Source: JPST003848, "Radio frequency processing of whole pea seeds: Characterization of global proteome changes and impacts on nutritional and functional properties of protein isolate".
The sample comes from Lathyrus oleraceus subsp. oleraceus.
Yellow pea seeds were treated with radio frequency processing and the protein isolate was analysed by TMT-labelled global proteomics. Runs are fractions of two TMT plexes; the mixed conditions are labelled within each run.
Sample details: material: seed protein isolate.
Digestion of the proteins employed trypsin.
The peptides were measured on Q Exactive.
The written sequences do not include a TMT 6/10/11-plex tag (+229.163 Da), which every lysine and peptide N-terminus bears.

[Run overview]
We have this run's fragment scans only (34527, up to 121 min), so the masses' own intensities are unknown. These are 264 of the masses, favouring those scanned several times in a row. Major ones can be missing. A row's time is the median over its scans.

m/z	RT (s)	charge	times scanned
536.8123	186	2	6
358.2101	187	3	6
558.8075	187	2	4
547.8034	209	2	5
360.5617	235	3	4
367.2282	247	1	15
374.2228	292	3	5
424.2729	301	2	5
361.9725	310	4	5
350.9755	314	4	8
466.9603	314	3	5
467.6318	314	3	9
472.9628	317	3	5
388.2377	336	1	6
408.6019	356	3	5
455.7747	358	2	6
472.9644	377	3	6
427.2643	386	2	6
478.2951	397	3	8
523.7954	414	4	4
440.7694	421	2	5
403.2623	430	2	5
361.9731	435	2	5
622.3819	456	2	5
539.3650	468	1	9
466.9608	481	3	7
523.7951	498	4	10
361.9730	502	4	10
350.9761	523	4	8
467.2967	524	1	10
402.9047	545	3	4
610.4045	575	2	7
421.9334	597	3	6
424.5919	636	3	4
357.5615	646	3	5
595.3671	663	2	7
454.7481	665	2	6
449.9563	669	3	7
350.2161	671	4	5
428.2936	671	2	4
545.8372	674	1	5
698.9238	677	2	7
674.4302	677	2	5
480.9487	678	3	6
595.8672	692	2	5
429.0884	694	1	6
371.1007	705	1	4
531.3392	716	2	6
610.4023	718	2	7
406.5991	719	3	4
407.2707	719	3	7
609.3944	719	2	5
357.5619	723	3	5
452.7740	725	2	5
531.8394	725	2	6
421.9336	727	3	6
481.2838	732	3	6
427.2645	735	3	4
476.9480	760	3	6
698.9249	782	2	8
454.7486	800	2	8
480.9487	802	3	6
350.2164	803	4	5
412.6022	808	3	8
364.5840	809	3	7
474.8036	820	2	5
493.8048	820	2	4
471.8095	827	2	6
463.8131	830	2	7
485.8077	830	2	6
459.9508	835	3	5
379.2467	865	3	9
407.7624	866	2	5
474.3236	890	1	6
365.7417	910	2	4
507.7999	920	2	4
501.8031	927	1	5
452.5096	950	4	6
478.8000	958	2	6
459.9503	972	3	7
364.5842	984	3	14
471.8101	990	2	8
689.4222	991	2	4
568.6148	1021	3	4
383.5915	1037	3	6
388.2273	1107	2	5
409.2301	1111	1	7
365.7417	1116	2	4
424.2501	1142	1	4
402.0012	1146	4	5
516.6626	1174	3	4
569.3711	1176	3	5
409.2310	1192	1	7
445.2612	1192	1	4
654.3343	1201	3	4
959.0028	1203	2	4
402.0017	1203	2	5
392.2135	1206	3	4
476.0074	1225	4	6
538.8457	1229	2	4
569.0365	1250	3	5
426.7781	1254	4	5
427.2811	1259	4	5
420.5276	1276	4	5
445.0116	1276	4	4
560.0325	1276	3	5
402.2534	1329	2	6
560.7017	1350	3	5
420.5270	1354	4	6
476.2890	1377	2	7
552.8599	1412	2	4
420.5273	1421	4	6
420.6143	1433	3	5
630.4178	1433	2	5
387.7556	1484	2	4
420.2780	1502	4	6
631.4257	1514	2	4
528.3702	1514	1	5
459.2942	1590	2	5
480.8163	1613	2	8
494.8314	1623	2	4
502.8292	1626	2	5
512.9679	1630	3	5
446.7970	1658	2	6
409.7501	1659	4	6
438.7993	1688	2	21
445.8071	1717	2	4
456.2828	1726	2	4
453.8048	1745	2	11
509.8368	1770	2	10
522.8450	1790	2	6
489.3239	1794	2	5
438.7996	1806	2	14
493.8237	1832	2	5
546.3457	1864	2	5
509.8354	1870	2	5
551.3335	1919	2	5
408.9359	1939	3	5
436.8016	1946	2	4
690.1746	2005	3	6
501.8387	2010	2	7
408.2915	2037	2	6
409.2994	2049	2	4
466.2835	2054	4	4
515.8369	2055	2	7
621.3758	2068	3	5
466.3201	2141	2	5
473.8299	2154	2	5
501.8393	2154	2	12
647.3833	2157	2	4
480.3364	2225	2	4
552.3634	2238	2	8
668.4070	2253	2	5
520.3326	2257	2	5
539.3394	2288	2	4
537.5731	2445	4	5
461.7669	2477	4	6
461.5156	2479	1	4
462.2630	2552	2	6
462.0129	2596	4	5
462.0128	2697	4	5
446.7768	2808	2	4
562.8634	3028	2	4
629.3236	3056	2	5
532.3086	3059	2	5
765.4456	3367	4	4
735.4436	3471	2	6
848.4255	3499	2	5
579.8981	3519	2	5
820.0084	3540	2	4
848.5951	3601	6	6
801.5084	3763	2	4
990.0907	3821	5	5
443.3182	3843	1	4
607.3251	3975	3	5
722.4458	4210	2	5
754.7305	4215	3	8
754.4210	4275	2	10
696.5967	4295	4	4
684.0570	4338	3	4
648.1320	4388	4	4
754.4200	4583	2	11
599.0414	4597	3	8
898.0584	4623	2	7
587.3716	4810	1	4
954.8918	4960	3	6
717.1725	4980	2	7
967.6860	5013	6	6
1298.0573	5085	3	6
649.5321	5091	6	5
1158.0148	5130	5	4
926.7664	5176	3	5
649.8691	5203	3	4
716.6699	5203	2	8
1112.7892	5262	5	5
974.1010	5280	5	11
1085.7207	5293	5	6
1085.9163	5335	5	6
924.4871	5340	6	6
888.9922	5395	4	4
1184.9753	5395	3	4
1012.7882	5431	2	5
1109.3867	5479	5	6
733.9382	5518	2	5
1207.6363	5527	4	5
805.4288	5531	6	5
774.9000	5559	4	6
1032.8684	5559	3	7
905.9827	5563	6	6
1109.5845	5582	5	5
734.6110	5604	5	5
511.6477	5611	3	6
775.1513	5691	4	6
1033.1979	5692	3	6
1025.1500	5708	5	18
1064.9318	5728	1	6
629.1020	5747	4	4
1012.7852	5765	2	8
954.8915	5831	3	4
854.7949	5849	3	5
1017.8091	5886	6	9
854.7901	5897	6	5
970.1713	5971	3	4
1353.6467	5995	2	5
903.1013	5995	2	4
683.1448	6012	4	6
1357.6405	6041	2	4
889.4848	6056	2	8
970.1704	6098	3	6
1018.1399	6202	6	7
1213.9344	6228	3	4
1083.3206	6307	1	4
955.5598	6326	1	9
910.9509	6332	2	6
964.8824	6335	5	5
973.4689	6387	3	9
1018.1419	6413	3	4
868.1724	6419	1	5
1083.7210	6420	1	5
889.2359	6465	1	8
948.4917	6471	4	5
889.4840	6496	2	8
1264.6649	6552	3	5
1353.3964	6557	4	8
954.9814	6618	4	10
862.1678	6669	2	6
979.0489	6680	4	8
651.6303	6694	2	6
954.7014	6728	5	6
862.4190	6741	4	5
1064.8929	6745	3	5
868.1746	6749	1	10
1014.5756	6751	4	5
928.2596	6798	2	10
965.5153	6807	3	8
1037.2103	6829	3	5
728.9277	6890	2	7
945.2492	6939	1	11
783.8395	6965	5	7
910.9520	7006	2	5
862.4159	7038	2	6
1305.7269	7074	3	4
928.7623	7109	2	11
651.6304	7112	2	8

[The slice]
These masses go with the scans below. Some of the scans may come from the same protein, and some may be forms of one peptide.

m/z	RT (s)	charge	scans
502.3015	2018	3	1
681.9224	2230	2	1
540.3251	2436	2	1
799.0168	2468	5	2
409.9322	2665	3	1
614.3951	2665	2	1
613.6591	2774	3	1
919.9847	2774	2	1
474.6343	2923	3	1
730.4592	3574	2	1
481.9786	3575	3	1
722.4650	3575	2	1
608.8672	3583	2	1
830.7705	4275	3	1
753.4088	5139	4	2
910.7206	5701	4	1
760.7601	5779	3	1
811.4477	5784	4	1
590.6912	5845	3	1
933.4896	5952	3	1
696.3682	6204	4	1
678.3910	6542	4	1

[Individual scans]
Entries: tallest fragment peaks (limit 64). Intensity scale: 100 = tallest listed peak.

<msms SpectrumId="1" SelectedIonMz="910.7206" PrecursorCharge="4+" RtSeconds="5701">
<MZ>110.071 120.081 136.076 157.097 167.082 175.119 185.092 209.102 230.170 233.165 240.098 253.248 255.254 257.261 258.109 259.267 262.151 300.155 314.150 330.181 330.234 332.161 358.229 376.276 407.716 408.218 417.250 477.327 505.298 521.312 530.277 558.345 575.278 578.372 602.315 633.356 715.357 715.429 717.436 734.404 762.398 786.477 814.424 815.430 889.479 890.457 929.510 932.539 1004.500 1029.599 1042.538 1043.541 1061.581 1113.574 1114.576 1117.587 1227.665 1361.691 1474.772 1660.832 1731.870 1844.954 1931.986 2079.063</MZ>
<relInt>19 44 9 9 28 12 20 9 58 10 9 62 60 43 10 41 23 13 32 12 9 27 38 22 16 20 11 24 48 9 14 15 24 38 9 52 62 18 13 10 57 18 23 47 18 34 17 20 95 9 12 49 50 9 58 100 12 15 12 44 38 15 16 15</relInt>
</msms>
ID: QFQEQNLPSFLFSLAGELANDEKPSESR
Probability correct: 99%
Other possibilities: -
Source protein: Importin subunit beta-1 (KIW84_070679, A0A9D4ZUS0)
Fragment ions: b7 1117.587; b6 1004.500; tag ion 230.170; b4 762.398; b3 633.356; y7 1061.581; b2 505.298; y13 1660.832; F immonium 120.081; b1 358.229; y14 1731.870; b5 890.457; internal PSF-H2O 314.150; internal PS-H2O 167.082; internal PSF 332.161; y5 575.278; y2 262.151; y6 932.539; internal PS 185.092; y16 1931.986; y10 1361.691; y15 1844.954; y17 2079.063; internal GEL 300.155; y1 175.119; y11 1474.772; a4 734.404; internal QE 258.109; a1 330.234; internal PS-CO 157.097; internal QE-H2O 240.098
Another precursor seems to contribute: GQDAGGVLDAIGETIAEIAHTTK, 3+, precursor 909.17. Ions: y1 376.276; y2 477.327; b3 530.277; y3 578.372; b6 715.357; y4 715.429; b7 814.424; b9 1042.538; b10 1113.574

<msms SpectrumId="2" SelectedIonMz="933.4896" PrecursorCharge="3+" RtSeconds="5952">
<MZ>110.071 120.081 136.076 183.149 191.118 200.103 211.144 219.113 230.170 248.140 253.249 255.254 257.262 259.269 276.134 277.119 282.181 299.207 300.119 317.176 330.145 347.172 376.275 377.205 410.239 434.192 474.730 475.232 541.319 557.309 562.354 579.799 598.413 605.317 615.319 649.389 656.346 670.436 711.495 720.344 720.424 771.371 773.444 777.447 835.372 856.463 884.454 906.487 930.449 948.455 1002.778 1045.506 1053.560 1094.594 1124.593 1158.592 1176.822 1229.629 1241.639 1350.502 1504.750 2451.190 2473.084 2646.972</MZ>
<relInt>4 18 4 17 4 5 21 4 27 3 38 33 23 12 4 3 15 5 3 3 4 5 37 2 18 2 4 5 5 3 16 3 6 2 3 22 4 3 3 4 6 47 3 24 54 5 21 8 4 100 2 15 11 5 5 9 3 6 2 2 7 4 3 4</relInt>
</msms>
ID: M[Oxidation]LDDDIPLAQFAVAFEGASWK
Probability correct: 99%
Other possibilities: -
Source protein: mitochondrial processing peptidase (KIW84_034697, A0A9D4Y4M4)
Fragment ions: b6 948.455; b5 835.372; b5-CH4SO 771.371; y1 376.275; tag ion 230.170; y5 777.447; y3 649.389; b6-CH4SO 884.454; internal IP 211.144; F immonium 120.081; internal PLAQ 410.239; internal IP-CO 183.149; y2 562.354; internal PLA 282.181; b7 1045.506; y7 1053.560; b8 1158.592; y6 906.487; b11 1504.750; b9 1229.629; y4 720.424; b8-CH4SO 1094.594; y8 1124.593; internal AQ 200.103; b3-CH4SO 541.319; internal AQF 347.172; b4-CH4SO 656.346; internal FA 219.113; b4 720.344; internal QF 276.134; internal FA-CO 191.118; b6-H2O 930.449; internal PLAQF 557.309; internal FE 277.119; internal QF-CO 248.140; b1 377.205; b3 605.317

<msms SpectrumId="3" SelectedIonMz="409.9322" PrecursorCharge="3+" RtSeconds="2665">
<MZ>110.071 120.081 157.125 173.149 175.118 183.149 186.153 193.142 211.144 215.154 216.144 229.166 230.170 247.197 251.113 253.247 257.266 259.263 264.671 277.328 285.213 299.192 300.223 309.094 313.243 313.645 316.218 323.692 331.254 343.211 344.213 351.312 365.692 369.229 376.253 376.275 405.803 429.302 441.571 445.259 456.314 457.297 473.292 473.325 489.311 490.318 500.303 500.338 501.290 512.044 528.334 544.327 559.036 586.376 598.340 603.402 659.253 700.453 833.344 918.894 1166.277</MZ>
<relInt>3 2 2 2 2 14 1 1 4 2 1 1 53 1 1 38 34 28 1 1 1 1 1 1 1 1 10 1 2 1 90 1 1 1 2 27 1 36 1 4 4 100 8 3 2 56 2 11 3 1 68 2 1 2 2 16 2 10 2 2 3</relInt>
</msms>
ID: NLAPLNK
Probability correct: 99%
Other possibilities: -
Source protein: Uncharacterized GPI-anchored protein At5g19230-like domain-containing protein (KIW84_030485, A0A9D4XPV0)
Fragment ions: b2 457.297; b1 344.213; b3 528.334; y2 490.318; tag ion 230.170; a2 429.302; y1 376.275; y3 603.402; internal PL-CO 183.149; a3 500.338; a1 316.218; y4 700.453; y2-NH3 473.292; internal PL 211.144; y3-NH3 586.376

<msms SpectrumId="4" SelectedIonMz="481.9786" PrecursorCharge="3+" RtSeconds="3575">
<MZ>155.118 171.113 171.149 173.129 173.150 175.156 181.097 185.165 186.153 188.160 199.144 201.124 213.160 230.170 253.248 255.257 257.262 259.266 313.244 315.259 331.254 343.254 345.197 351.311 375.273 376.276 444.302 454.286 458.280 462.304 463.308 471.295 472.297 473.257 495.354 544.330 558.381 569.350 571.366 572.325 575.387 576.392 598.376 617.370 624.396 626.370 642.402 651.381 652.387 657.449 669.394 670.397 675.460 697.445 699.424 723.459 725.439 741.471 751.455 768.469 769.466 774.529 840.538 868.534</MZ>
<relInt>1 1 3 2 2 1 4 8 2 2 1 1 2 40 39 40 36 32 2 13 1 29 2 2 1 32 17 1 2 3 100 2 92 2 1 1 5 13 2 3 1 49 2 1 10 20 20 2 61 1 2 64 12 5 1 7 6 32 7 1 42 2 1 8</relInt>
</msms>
ID: LEPTVVLSK
Probability correct: 99%
Other possibilities: -
Source protein: Uncharacterized GPI-anchored protein At5g19230-like domain-containing protein (KIW84_030485, A0A9D4XPV0)
Fragment ions: y2 463.308; b2 472.297; b4 670.397; b4-H2O 652.387; y3 576.392; b5 769.466; tag ion 230.170; a5 741.471; y1 376.276; b1 343.254; a4 642.402; a2 444.302; b3 569.350; a1 315.259; y4 675.460; b6 868.534; internal VL-CO 185.165; b5-H2O 751.455; y3-H2O 558.381; internal VV-CO 171.149; y5 774.529; internal TV-CO 173.129; internal VL 213.160; a6 840.538; internal TV 201.124; b2-H2O 454.286; internal VV 199.144; y4-H2O 657.449

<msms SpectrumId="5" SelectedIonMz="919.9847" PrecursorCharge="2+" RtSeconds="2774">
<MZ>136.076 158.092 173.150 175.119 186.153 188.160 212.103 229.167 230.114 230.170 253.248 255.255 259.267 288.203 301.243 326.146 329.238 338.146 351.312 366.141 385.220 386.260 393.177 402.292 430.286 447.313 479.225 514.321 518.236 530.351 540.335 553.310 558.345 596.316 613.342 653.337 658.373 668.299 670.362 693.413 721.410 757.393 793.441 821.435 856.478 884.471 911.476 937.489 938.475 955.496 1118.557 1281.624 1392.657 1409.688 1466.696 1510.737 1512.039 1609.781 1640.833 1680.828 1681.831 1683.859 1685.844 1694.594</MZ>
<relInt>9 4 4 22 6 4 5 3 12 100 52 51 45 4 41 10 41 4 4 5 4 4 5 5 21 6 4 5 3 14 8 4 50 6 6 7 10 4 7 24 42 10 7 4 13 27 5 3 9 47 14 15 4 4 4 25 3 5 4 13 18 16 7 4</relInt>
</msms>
ID: VTQYYPTSGPGGNLR
Probability correct: 99%
Other possibilities: -
Source protein: Uncharacterized GPI-anchored protein At5g19230-like domain-containing protein (KIW84_030485, A0A9D4XPV0)
Fragment ions: tag ion 230.170; b3 558.345; y10 955.496; b4 721.410; a1 301.243; b1 329.238; b5 884.471; y14 1510.737; a4 693.413; y1 175.119; b2 430.286; y12 1281.624; a3 530.351; y11 1118.557; a5 856.478; internal TQ 230.114; y8 757.393; internal PGGN 326.146; Y immonium 136.076; y10-NH3 938.475; b3-H2O 540.335; y7 670.362; y7-NH3 653.337; y6-NH3 596.316; y6 613.342; internal GPG 212.103; internal TQY 393.177; a2 402.292; prec-NH3^2+ 911.476; y1-NH3 158.092; y2 288.203; y13-NH3 1392.657; y3-NH3 385.220; y13 1409.688; y10-H2O 937.489

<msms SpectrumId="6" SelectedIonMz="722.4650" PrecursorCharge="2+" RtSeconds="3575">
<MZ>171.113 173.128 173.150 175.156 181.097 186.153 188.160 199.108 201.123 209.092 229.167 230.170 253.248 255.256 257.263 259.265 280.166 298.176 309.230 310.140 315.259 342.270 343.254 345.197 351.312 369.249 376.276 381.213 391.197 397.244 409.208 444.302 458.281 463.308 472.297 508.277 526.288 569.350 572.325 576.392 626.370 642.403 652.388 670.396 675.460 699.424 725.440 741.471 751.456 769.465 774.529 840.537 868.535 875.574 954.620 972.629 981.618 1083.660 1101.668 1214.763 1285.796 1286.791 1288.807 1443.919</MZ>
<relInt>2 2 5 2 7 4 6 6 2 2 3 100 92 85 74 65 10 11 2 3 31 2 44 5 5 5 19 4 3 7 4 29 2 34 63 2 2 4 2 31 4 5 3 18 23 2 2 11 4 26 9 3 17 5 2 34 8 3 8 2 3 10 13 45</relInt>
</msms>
Same neutral mass as scan 4, at another charge and at about the same time. The peaks in common include scan 4's b4, b5, b6, y1, y2, y3, y4 and y5.
ID: LEPTVVLSK
Probability correct: 99%
Other possibilities: -
Source protein: Uncharacterized GPI-anchored protein At5g19230-like domain-containing protein (KIW84_030485, A0A9D4XPV0)
Fragment ions: tag ion 230.170; b2 472.297; prec 1443.919; b1 343.254; y2 463.308; y7 972.629; y3 576.392; a1 315.259; a2 444.302; b5 769.465; y4 675.460; y1 376.276; b4 670.396; b6 868.535; internal PTV 298.176; a5 741.471; internal PTV-H2O 280.166; y5 774.529; b7 981.618; y8 1101.668; internal PTVV 397.244; y6 875.574; a4 642.403; b3 569.350; b5-H2O 751.456; b4-H2O 652.388; a6 840.537; y8-H2O 1083.660; y7-H2O 954.620

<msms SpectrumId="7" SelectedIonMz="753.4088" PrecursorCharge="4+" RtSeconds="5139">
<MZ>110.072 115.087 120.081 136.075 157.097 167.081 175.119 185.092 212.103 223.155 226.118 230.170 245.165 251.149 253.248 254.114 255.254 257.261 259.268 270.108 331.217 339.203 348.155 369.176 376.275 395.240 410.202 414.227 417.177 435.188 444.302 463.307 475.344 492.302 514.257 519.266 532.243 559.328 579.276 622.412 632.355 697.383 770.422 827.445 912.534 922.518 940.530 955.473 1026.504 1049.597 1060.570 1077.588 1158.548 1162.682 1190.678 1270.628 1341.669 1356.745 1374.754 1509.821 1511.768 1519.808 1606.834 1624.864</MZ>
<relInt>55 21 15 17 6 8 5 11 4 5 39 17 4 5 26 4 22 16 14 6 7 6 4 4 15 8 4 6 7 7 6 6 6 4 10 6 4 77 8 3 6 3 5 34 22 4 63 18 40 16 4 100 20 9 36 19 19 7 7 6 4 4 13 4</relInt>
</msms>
ID: SATAHEEAMLAIGALAYATGTEFVK
Probability correct: 90%
Other possibilities: -
Source protein: Importin subunit beta-1 (KIW84_070679, A0A9D4ZUS0)
Fragment ions: H immonium 110.072; b8 1026.504; b11 1341.669; b10 1270.628; b7 955.473; Y immonium 136.075; tag ion 230.170; y1 376.275; F immonium 120.081; b9^2+ 579.276; internal GTEF 435.188; y2 475.344; y13-NH3^2+ 770.422; b13 1511.768; y3 622.412; b5 697.383

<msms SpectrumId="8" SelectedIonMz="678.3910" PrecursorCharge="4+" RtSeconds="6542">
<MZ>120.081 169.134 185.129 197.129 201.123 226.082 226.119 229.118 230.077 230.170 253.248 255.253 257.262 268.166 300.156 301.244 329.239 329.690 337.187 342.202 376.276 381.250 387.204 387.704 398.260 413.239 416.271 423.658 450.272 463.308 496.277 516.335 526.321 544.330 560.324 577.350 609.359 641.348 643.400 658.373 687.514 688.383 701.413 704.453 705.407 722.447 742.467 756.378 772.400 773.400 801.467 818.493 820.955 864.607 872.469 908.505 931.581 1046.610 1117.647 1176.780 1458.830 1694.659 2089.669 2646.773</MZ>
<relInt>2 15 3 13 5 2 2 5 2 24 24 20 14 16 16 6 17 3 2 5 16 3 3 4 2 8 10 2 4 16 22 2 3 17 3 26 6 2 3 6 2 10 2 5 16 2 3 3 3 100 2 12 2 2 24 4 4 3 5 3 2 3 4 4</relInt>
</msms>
ID: VSQNDVPVALDILADILQNSK
Probability correct: 99%
Other possibilities: -
Source protein: mitochondrial processing peptidase (KIW84_034697, A0A9D4Y4M4)
Fragment ions: b5 773.400; y3 577.350; tag ion 230.170; b6 872.469; internal PVALD 496.277; b1 329.239; b3 544.330; y4 705.407; y2 463.308; internal ALD 300.156; internal PVA 268.166; y1 376.276; internal VP-CO 169.134; internal VP 197.129; y5 818.493; y4-NH3 688.383; b2 416.271; internal ALDI 413.239; internal PVALDI 609.359; a1 301.244; b4 658.373; y8 1117.647; internal LDI 342.202; internal LD-CO 201.123; internal LD 229.118; y6 931.581; y3-NH3 560.324; b5-NH3 756.378; internal PVAL 381.250; internal AL 185.129; b3-H2O 526.321; y7 1046.610; y11 1458.830; b4-NH3 641.348; a3 516.335; internal ND 230.077; b2-H2O 398.260; y5-NH3 801.467

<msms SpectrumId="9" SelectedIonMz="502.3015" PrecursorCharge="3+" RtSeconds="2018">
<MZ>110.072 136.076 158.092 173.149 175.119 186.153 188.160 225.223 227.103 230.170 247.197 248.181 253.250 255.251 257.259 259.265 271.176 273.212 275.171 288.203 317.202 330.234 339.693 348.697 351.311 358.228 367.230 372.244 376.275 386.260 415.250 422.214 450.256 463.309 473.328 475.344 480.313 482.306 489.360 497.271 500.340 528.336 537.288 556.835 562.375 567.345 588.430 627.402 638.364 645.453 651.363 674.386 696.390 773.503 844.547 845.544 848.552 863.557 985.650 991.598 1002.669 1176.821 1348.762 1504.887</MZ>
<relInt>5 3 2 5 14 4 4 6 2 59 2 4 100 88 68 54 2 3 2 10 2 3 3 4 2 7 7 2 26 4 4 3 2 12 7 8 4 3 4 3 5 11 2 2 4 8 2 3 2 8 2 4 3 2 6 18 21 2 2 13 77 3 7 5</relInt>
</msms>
ID: YGSPKPEIR
Probability correct: 90%
Other possibilities: -
Source protein: mitochondrial processing peptidase (KIW84_034697, A0A9D4Y4M4)
Fragment ions: tag ion 230.170; y1 175.119; b5 991.598; y2 288.203; prec 1504.887; y4-NH3 497.271; Y immonium 136.076; y8^2+ 556.835; b2 450.256; b3 537.288; y1-NH3 158.092; y2-NH3 271.176

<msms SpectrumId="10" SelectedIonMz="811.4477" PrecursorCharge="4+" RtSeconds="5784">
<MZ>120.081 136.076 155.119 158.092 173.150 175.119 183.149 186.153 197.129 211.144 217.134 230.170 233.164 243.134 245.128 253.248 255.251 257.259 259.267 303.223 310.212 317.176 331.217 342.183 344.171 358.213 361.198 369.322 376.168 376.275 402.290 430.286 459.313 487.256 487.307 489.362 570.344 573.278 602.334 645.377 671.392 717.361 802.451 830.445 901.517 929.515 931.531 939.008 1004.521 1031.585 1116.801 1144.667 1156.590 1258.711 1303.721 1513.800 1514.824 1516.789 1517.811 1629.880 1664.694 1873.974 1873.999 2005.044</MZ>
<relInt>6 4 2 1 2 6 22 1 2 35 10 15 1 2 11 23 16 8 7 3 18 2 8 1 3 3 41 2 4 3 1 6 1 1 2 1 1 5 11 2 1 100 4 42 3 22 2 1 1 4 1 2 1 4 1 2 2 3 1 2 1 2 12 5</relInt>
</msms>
ID: TVGDDIVPLVMPFIEENITKPDWR
Probability correct: 99%
Other possibilities: -
Source protein: Importin subunit beta-1 (KIW84_070679, A0A9D4ZUS0)
Fragment ions: b5 717.361; b6 830.445; y2 361.198; internal PL 211.144; b7 929.515; internal PL-CO 183.149; internal IVP 310.212; tag ion 230.170; y13 1873.999; b4 602.334; internal PF 245.128; internal PF-CO 217.134; b1 331.217; F immonium 120.081; b2 430.286; y1 175.119; y4 573.278; y14 2005.044; internal MPF 376.168; a6 802.451; y6 1031.585; y8 1258.711; internal PFI 358.213; a1 303.223; y2-NH3 344.171; a7 901.517; y10 1516.789; y11 1629.880; b3 487.307; internal IE 243.134; y7 1144.667; internal VP 197.129; a2 402.290; a3 459.313; y1-NH3 158.092; internal TKPD 671.392; internal KPD 570.344; internal PFIE 487.256

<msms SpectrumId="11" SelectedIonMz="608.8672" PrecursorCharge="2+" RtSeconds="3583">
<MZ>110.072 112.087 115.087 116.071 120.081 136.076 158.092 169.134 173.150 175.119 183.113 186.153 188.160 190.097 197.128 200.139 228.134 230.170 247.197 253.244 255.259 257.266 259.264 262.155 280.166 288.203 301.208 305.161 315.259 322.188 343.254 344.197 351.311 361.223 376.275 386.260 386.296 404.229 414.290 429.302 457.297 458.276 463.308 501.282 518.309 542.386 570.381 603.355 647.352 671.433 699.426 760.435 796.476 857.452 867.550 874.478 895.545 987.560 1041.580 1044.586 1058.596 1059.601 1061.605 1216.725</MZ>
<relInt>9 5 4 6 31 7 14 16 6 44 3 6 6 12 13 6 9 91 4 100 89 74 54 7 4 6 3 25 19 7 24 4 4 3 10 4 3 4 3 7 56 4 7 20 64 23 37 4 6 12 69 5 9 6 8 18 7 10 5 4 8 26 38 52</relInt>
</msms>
ID: LNIEPVFR
Probability correct: 99%
Other possibilities: -
Source protein: acetylglutamate kinase (KIW84_050929, A0A9D5AD54)
Fragment ions: tag ion 230.170; b4 699.426; y4 518.309; b2 457.297; prec 1216.725; y1 175.119; b3 570.381; F immonium 120.081; y2-NH3 305.161; b1 343.254; a3 542.386; y4-NH3 501.282; a1 315.259; y7 874.478; y1-NH3 158.092; a4 671.433; b5 796.476; a6 867.550; y2 322.188; b6 895.545; a2 429.302; y7-NH3 857.452; y5 647.352; y6 760.435; R-NH3 immonium 112.087; internal PVF 344.197; y3-NH3 404.229

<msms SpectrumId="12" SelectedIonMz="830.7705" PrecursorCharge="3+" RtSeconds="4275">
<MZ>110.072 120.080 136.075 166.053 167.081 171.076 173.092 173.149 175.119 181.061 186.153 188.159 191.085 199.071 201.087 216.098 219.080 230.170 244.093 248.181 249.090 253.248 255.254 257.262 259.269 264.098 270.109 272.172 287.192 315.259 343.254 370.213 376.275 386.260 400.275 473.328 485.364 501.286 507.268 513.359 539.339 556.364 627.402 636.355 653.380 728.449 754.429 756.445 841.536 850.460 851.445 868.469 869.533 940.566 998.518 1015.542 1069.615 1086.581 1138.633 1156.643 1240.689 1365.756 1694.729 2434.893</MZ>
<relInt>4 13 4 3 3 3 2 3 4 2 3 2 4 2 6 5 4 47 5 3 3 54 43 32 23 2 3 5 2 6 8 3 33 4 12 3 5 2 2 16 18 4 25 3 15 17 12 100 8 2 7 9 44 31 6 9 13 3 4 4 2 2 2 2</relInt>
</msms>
ID: IGINEIAESTM[Oxidation]AFNTNYK
Probability correct: 99%
Other possibilities: -
Source protein: mitochondrial processing peptidase (KIW84_034697, A0A9D4Y4M4)
Fragment ions: b5 756.445; tag ion 230.170; b6 869.533; y1 376.275; b7 940.566; b4 627.402; y2 539.339; a5 728.449; b3 513.359; y3 653.380; b8 1069.615; F immonium 120.080; y4 754.429; b2 400.275; y5 868.469; y6 1015.542; a6 841.536; b1 343.254; y5-NH3 851.445; internal AE 201.087; y6-NH3 998.518; a1 315.259; a3 485.364; internal NT 216.098; internal NE 244.093; Y immonium 136.075; internal M[Oxidation]A 219.080; b9-H2O 1138.633; internal M[Oxidation]A-CO 191.085; b9 1156.643; y7 1086.581; internal TM[Oxidation] 249.090; y3-NH3 636.355; internal AE-CO 173.092; y5-H2O 850.460

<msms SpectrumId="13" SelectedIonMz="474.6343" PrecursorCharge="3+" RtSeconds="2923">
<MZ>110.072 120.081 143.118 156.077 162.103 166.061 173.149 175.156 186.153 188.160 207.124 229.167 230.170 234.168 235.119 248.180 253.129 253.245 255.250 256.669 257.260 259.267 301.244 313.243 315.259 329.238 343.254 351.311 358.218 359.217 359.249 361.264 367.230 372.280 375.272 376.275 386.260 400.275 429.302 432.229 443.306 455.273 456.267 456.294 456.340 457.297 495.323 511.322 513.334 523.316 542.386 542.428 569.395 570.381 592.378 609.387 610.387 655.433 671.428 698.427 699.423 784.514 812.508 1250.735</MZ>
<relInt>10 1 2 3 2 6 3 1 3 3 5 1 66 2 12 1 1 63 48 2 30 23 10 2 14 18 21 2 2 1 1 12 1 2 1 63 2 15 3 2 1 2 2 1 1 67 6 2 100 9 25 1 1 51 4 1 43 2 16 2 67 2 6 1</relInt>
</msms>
ID: VAGIELPHK
Probability correct: 99%
Other possibilities: -
Source protein: Importin subunit beta-1 (KIW84_070679, A0A9D4ZUS0)
Fragment ions: y2 513.334; b5 699.423; b3 457.297; tag ion 230.170; y1 376.275; b4 570.381; y3 610.387; a4 542.386; b1 329.238; a5 671.428; b2 400.275; internal PH 235.119; H immonium 110.072; a1 301.244; y2-H2O 495.323; b6 812.508; internal PH-CO 207.124; y3-H2O 592.378; a3 429.302; a6 784.514; a2 372.280; y1-NH3 359.249

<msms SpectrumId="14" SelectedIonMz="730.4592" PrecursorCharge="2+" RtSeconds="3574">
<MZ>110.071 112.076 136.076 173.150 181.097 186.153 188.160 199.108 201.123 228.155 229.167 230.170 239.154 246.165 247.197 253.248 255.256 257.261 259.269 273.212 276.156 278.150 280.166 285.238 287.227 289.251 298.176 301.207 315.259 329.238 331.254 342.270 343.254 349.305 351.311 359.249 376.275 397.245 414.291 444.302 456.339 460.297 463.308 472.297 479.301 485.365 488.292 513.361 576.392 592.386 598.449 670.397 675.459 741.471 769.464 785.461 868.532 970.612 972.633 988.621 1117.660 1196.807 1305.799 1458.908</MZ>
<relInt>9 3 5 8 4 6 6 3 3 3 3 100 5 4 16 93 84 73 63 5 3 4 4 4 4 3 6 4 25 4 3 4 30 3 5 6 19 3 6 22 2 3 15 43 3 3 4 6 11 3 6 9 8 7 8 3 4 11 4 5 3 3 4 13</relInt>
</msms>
ID: LEP[Oxidation]TVVLSK
Probability correct: 30%
Other possibilities: another sequence or form (70%)
Source protein: Uncharacterized GPI-anchored protein At5g19230-like domain-containing protein (KIW84_030485, A0A9D4XPV0), if the peptide is right
Fragment ions: tag ion 230.170; b2 472.297; b1 343.254; a1 315.259; a2 444.302; y1 376.275; y2 463.308; y7-H2O 970.612; y3 576.392; y4 675.459; y1-NH3 359.249; y7 988.621; b5 785.461; y8 1117.660

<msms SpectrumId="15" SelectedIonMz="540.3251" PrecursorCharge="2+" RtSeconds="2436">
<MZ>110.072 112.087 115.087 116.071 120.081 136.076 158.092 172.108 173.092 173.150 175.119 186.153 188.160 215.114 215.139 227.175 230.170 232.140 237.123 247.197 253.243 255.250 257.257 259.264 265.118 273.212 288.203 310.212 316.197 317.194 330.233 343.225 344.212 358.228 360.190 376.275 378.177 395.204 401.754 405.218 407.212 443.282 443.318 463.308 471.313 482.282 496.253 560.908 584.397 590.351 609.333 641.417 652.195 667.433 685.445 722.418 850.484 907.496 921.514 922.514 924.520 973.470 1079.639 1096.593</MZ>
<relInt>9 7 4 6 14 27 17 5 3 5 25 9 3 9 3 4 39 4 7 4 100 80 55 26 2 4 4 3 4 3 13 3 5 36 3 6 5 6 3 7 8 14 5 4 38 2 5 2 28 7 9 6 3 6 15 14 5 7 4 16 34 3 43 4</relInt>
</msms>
ID: QLLTYGR
Probability correct: 99%
Other possibilities: -
Source protein: mitochondrial processing peptidase (KIW84_034697, A0A9D4Y4M4)
Fragment ions: prec 1079.639; tag ion 230.170; b2 471.313; b1 358.228; b3 584.397; Y immonium 136.076; y1 175.119; y1-NH3 158.092; b4 685.445; y6 722.418; a1 330.233; y5 609.333; y2-NH3 215.114; R-NH3 immonium 112.087; y3 395.204; b4-H2O 667.433; a2 443.318; y4 496.253; y3-NH3 378.177; y2 232.140

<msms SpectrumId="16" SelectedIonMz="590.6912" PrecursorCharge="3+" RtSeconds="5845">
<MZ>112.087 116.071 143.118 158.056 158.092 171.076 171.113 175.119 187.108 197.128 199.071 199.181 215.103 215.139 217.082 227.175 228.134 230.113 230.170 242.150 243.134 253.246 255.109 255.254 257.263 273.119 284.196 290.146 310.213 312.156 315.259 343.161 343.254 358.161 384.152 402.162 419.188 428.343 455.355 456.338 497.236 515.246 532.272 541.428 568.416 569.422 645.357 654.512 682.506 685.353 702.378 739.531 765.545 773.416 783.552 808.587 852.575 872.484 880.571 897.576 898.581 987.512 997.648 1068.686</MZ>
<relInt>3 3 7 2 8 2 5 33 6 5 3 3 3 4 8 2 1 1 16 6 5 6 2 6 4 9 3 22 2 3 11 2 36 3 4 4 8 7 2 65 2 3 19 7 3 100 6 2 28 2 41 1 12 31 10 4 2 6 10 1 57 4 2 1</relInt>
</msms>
ID: LILLTDVAGILEDR
Probability correct: 99%
Other possibilities: -
Source protein: acetylglutamate kinase (KIW84_050929, A0A9D5AD54)
Fragment ions: b3 569.422; b2 456.338; b6 898.581; y6 702.378; b1 343.254; y1 175.119; y7 773.416; b4 682.506; y2 290.146; y4 532.272; tag ion 230.170; b5-H2O 765.545; a1 315.259; b6-H2O 880.571; b5 783.552; y2-NH3 273.119; y3 419.188; y1-NH3 158.092; internal TD 217.082; a2 428.343; internal VA-CO 143.118; a3 541.428; internal DV-CO 187.108; internal AGI 242.150; y5 645.357; y8 872.484; internal LE 243.134; internal LT-H2O 197.128; internal VA 171.113; y9 987.512; internal LT 215.139; y3-NH3 402.162; y4-NH3 515.246; internal GIL 284.196; internal DV 215.103; internal IL-CO 199.181; R-NH3 immonium 112.087; internal TD-H2O 199.071; internal LED 358.161; b7 997.648; internal IL 227.175; y6-NH3 685.353; a4 654.512; internal DVAG 343.161; b8 1068.686; internal VAG 228.134

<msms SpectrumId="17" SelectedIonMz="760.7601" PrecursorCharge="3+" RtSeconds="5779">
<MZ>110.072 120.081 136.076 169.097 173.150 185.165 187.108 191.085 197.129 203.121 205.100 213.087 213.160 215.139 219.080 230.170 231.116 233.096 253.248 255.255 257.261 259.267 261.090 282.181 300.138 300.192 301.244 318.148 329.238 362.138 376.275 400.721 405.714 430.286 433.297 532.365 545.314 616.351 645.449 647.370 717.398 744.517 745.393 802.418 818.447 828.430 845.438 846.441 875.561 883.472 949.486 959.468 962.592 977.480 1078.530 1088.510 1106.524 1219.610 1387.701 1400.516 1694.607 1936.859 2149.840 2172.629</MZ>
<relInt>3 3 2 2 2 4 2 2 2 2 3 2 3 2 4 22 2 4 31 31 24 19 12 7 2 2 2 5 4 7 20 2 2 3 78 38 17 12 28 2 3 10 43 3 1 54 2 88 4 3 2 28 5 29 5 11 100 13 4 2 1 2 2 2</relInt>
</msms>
ID: VTDAETMEIVSMVLVGK
Probability correct: 99%
Other possibilities: -
Source protein: acetylglutamate kinase (KIW84_050929, A0A9D5AD54)
Fragment ions: b8 1106.524; b6 846.441; y2 433.297; b6-H2O 828.430; b5 745.393; y3 532.365; b7 977.480; b7-H2O 959.468; y4 645.449; tag ion 230.170; y1 376.275; b3 545.314; b9 1219.610; b4 616.351; internal ME 261.090; b8-H2O 1088.510; y5 744.517; internal IVS-H2O 282.181; internal ETM 362.138; internal VSM 318.148; a8 1078.530; y7 962.592; b11-H2O 1387.701; internal SM 219.080; b1 329.238; internal TM 233.096; internal IV-CO 185.165; y6 875.561; a5 717.398; b2 430.286; internal IV 213.160; internal TM-CO 205.100; internal VS 187.108; a1 301.244; internal MV 231.116; internal SM-CO 191.085; internal VSM-H2O 300.138; internal IVS 300.192; internal MV-CO 203.121; internal VS-H2O 169.097; a7 949.486; a6 818.447

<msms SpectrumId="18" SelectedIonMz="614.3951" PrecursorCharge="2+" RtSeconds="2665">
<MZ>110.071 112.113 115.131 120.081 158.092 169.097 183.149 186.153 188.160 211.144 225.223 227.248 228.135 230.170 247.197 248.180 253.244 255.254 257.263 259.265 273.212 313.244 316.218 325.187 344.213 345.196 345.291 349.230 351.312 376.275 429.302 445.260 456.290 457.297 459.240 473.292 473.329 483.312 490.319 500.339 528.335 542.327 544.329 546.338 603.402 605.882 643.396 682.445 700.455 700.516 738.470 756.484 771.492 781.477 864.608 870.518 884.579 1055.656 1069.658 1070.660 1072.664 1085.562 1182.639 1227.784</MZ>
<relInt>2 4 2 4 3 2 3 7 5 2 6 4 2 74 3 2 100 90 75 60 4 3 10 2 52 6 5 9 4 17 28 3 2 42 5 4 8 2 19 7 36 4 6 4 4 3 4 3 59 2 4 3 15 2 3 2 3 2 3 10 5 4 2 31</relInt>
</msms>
Same neutral mass as scan 3, at another charge and at about the same time. The peaks in common include that scan's b1, b2, b3, y1, y2, y3 and y4.
ID: NLAPLNK
Probability correct: 99%
Other possibilities: -
Source protein: Uncharacterized GPI-anchored protein At5g19230-like domain-containing protein (KIW84_030485, A0A9D4XPV0)
Fragment ions: tag ion 230.170; y4 700.455; b1 344.213; b2 457.297; b3 528.335; prec 1227.784; a2 429.302; y2 490.319; y1 376.275; y5 771.492; a1 316.218; a3 500.339; y3 603.402; b5 738.470; y2-NH3 473.292; y6 884.579; y4-H2O 682.445; prec-NH3^2+ 605.882; internal PLN 325.187

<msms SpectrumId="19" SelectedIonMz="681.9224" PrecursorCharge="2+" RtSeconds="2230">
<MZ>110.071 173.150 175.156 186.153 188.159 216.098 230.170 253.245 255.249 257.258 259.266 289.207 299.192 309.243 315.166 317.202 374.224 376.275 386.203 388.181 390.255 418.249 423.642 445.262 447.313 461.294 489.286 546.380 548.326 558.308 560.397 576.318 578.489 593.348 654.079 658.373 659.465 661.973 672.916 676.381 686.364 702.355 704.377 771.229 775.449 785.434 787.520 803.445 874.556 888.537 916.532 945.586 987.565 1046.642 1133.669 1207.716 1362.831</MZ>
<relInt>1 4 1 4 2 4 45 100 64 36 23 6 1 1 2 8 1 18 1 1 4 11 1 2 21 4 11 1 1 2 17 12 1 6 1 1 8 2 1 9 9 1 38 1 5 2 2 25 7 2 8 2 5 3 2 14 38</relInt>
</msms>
ID: STASQVIAK
Probability correct: 99%
Other possibilities: -
Source protein: Importin subunit beta-1 (KIW84_070679, A0A9D4ZUS0)
Fragment ions: tag ion 230.170; b5 704.377; prec 1362.831; b6 803.445; y2 447.313; y1 376.275; y3 560.397; b4 576.318; b2 418.249; b3 489.286; a5 676.381; b5-H2O 686.364; b7 916.532; b1 317.202; y4 659.465; y6 874.556; a1 289.207; a6 775.449; b8 987.565; a2 390.255; a3 461.294; y8 1046.642; y5 787.520; y7 945.586; internal SQV 315.166; b6-H2O 785.434; a7 888.537; b4-H2O 558.308; internal TASQ 388.181; internal ASQV 386.203; a4 548.326; prec-H2O^2+ 672.916

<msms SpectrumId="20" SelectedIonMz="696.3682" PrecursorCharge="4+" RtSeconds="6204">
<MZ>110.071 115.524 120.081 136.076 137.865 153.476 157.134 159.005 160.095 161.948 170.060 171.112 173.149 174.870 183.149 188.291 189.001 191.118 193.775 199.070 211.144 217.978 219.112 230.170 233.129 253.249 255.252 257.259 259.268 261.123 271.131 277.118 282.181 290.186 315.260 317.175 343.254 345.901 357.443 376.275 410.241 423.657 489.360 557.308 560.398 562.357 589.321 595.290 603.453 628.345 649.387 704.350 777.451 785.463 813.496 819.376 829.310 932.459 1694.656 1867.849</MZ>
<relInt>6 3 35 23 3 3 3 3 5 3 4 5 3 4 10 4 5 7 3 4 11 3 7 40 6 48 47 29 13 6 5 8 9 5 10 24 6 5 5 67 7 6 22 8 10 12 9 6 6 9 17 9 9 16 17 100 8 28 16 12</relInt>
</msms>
Relative to scan 2, this peptide measures about 16.00 Da lighter. Recurring here: scan 2's y1, y2, y3 and y5. Moved by the same mass: that scan's b3 to 589.321, b4 to 704.350, b5 to 819.376, b6 to 932.459.
ID: MLDDDIPLAQFAVAFEGASWK
Probability correct: 90%
Other possibilities: -
Source protein: mitochondrial processing peptidase (KIW84_034697, A0A9D4Y4M4)
Fragment ions: b5 819.376; y1 376.275; tag ion 230.170; F immonium 120.081; b6 932.459; y3 649.387; y2 562.357; internal PLAQFA 628.345; b4 704.350; internal PLA 282.181; b3 589.321; y5 777.451; internal PLAQF 557.308; internal PLAQ 410.241

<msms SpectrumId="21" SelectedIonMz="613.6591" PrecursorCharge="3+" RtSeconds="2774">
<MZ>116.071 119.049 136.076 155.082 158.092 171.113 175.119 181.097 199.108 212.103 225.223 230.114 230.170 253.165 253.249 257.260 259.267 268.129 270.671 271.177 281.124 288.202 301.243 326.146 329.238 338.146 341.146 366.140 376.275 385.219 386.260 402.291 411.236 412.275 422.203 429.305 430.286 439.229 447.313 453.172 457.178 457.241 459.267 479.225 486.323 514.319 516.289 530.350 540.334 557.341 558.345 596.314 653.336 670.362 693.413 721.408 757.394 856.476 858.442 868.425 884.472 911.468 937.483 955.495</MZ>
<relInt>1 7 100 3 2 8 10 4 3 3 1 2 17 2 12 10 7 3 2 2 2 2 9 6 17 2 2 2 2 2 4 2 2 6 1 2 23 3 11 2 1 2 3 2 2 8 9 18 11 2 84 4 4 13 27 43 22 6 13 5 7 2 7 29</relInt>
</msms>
The same neutral mass as scan 5, at another charge and at about the same time. The peaks in common include scan 5's b3, b4, b5, y1, y2, y7, y8 and y10.
ID: VTQYYPTSGPGGNLR
Probability correct: 99%
Other possibilities: -
Source protein: Uncharacterized GPI-anchored protein At5g19230-like domain-containing protein (KIW84_030485, A0A9D4XPV0)
Fragment ions: Y immonium 136.076; b3 558.345; b4 721.408; y10 955.495; a4 693.413; b2 430.286; y8 757.394; a3 530.350; tag ion 230.170; b1 329.238; y7 670.362; y9 858.442; b3-H2O 540.334; y1 175.119; a1 301.243; y5 516.289; internal PT-CO 171.113; y10-H2O 937.483; b5 884.472; b2-H2O 412.275; internal PGGN 326.146; a5 856.476; y6-NH3 596.314; internal PT-H2O 181.097; y7-NH3 653.336; internal GPG 212.103; internal PT 199.108; internal GP 155.082; internal PGGNL 439.229; y4 459.267; y3-NH3 385.219; y1-NH3 158.092; y2 288.202; a2 402.291; y2-NH3 271.177; internal TQ 230.114

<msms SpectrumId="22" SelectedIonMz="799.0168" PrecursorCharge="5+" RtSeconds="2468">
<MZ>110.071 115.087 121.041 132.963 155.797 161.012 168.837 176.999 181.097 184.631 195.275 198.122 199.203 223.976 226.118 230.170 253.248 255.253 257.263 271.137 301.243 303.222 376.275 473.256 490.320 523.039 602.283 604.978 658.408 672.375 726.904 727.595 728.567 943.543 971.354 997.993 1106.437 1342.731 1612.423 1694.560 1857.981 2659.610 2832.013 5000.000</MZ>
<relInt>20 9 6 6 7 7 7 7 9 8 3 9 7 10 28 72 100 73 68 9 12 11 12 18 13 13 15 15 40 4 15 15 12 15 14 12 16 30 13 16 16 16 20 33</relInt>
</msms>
ID: no peptide assigned

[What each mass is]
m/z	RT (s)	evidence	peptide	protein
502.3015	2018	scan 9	YGSPKPEIR	mitochondrial processing peptidase (A0A9D4Y4M4)
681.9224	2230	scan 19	STASQVIAK	Importin subunit beta-1 (A0A9D4ZUS0)
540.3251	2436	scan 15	QLLTYGR	mitochondrial processing peptidase (A0A9D4Y4M4)
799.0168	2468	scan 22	unassigned	-
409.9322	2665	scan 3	NLAPLNK	Uncharacterized GPI-anchored protein At5g19230-like domain-containing protein (A0A9D4XPV0)
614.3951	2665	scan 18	NLAPLNK	Uncharacterized GPI-anchored protein At5g19230-like domain-containing protein (A0A9D4XPV0)
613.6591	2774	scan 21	VTQYYPTSGPGGNLR	Uncharacterized GPI-anchored protein At5g19230-like domain-containing protein (A0A9D4XPV0)
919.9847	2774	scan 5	VTQYYPTSGPGGNLR	Uncharacterized GPI-anchored protein At5g19230-like domain-containing protein (A0A9D4XPV0)
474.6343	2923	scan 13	VAGIELPHK	Importin subunit beta-1 (A0A9D4ZUS0)
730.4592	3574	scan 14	LEP[Oxidation]TVVLSK (only a guess)	Uncharacterized GPI-anchored protein At5g19230-like domain-containing protein (A0A9D4XPV0), if the peptide is right
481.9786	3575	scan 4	LEPTVVLSK	Uncharacterized GPI-anchored protein At5g19230-like domain-containing protein (A0A9D4XPV0)
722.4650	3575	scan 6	LEPTVVLSK	Uncharacterized GPI-anchored protein At5g19230-like domain-containing protein (A0A9D4XPV0)
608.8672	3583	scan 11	LNIEPVFR	acetylglutamate kinase (A0A9D5AD54)
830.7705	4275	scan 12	IGINEIAESTM[Oxidation]AFNTNYK	mitochondrial processing peptidase (A0A9D4Y4M4)
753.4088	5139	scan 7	SATAHEEAMLAIGALAYATGTEFVK	Importin subunit beta-1 (A0A9D4ZUS0)
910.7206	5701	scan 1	QFQEQNLPSFLFSLAGELANDEKPSESR	Importin subunit beta-1 (A0A9D4ZUS0)
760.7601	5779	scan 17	VTDAETMEIVSMVLVGK	acetylglutamate kinase (A0A9D5AD54)
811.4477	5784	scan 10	TVGDDIVPLVMPFIEENITKPDWR	Importin subunit beta-1 (A0A9D4ZUS0)
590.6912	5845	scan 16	LILLTDVAGILEDR	acetylglutamate kinase (A0A9D5AD54)
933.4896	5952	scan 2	M[Oxidation]LDDDIPLAQFAVAFEGASWK	mitochondrial processing peptidase (A0A9D4Y4M4)
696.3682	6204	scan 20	MLDDDIPLAQFAVAFEGASWK	mitochondrial processing peptidase (A0A9D4Y4M4)
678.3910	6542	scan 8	VSQNDVPVALDILADILQNSK	mitochondrial processing peptidase (A0A9D4Y4M4)

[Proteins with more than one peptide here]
- Scans 1, 7, 10, 13 and 19: 5 peptides of Importin subunit beta-1 (KIW84_070679, A0A9D4ZUS0). These scans cover residues 29-56, 110-127, 359-382 and 619-643 of its 873 residues.
- Scans 2, 8, 9, 12, 15 and 20: 5 peptides of mitochondrial processing peptidase (KIW84_034697, A0A9D4Y4M4). These scans cover residues 79-87, 186-206, 329-349, 384-401 and 468-474 of its 532 residues.
- Scans 3, 4, 5, 6, 18 and 21: 3 peptides of Uncharacterized GPI-anchored protein At5g19230-like domain-containing protein (KIW84_030485, A0A9D4XPV0). These scans cover residues 45-51, 74-88 and 119-127 of its 195 residues. Scan 14 may belong here too.
- Scans 11, 16 and 17: 3 peptides of acetylglutamate kinase (KIW84_050929, A0A9D5AD54). These scans cover residues 131-138, 143-159 and 255-268 of its 341 residues.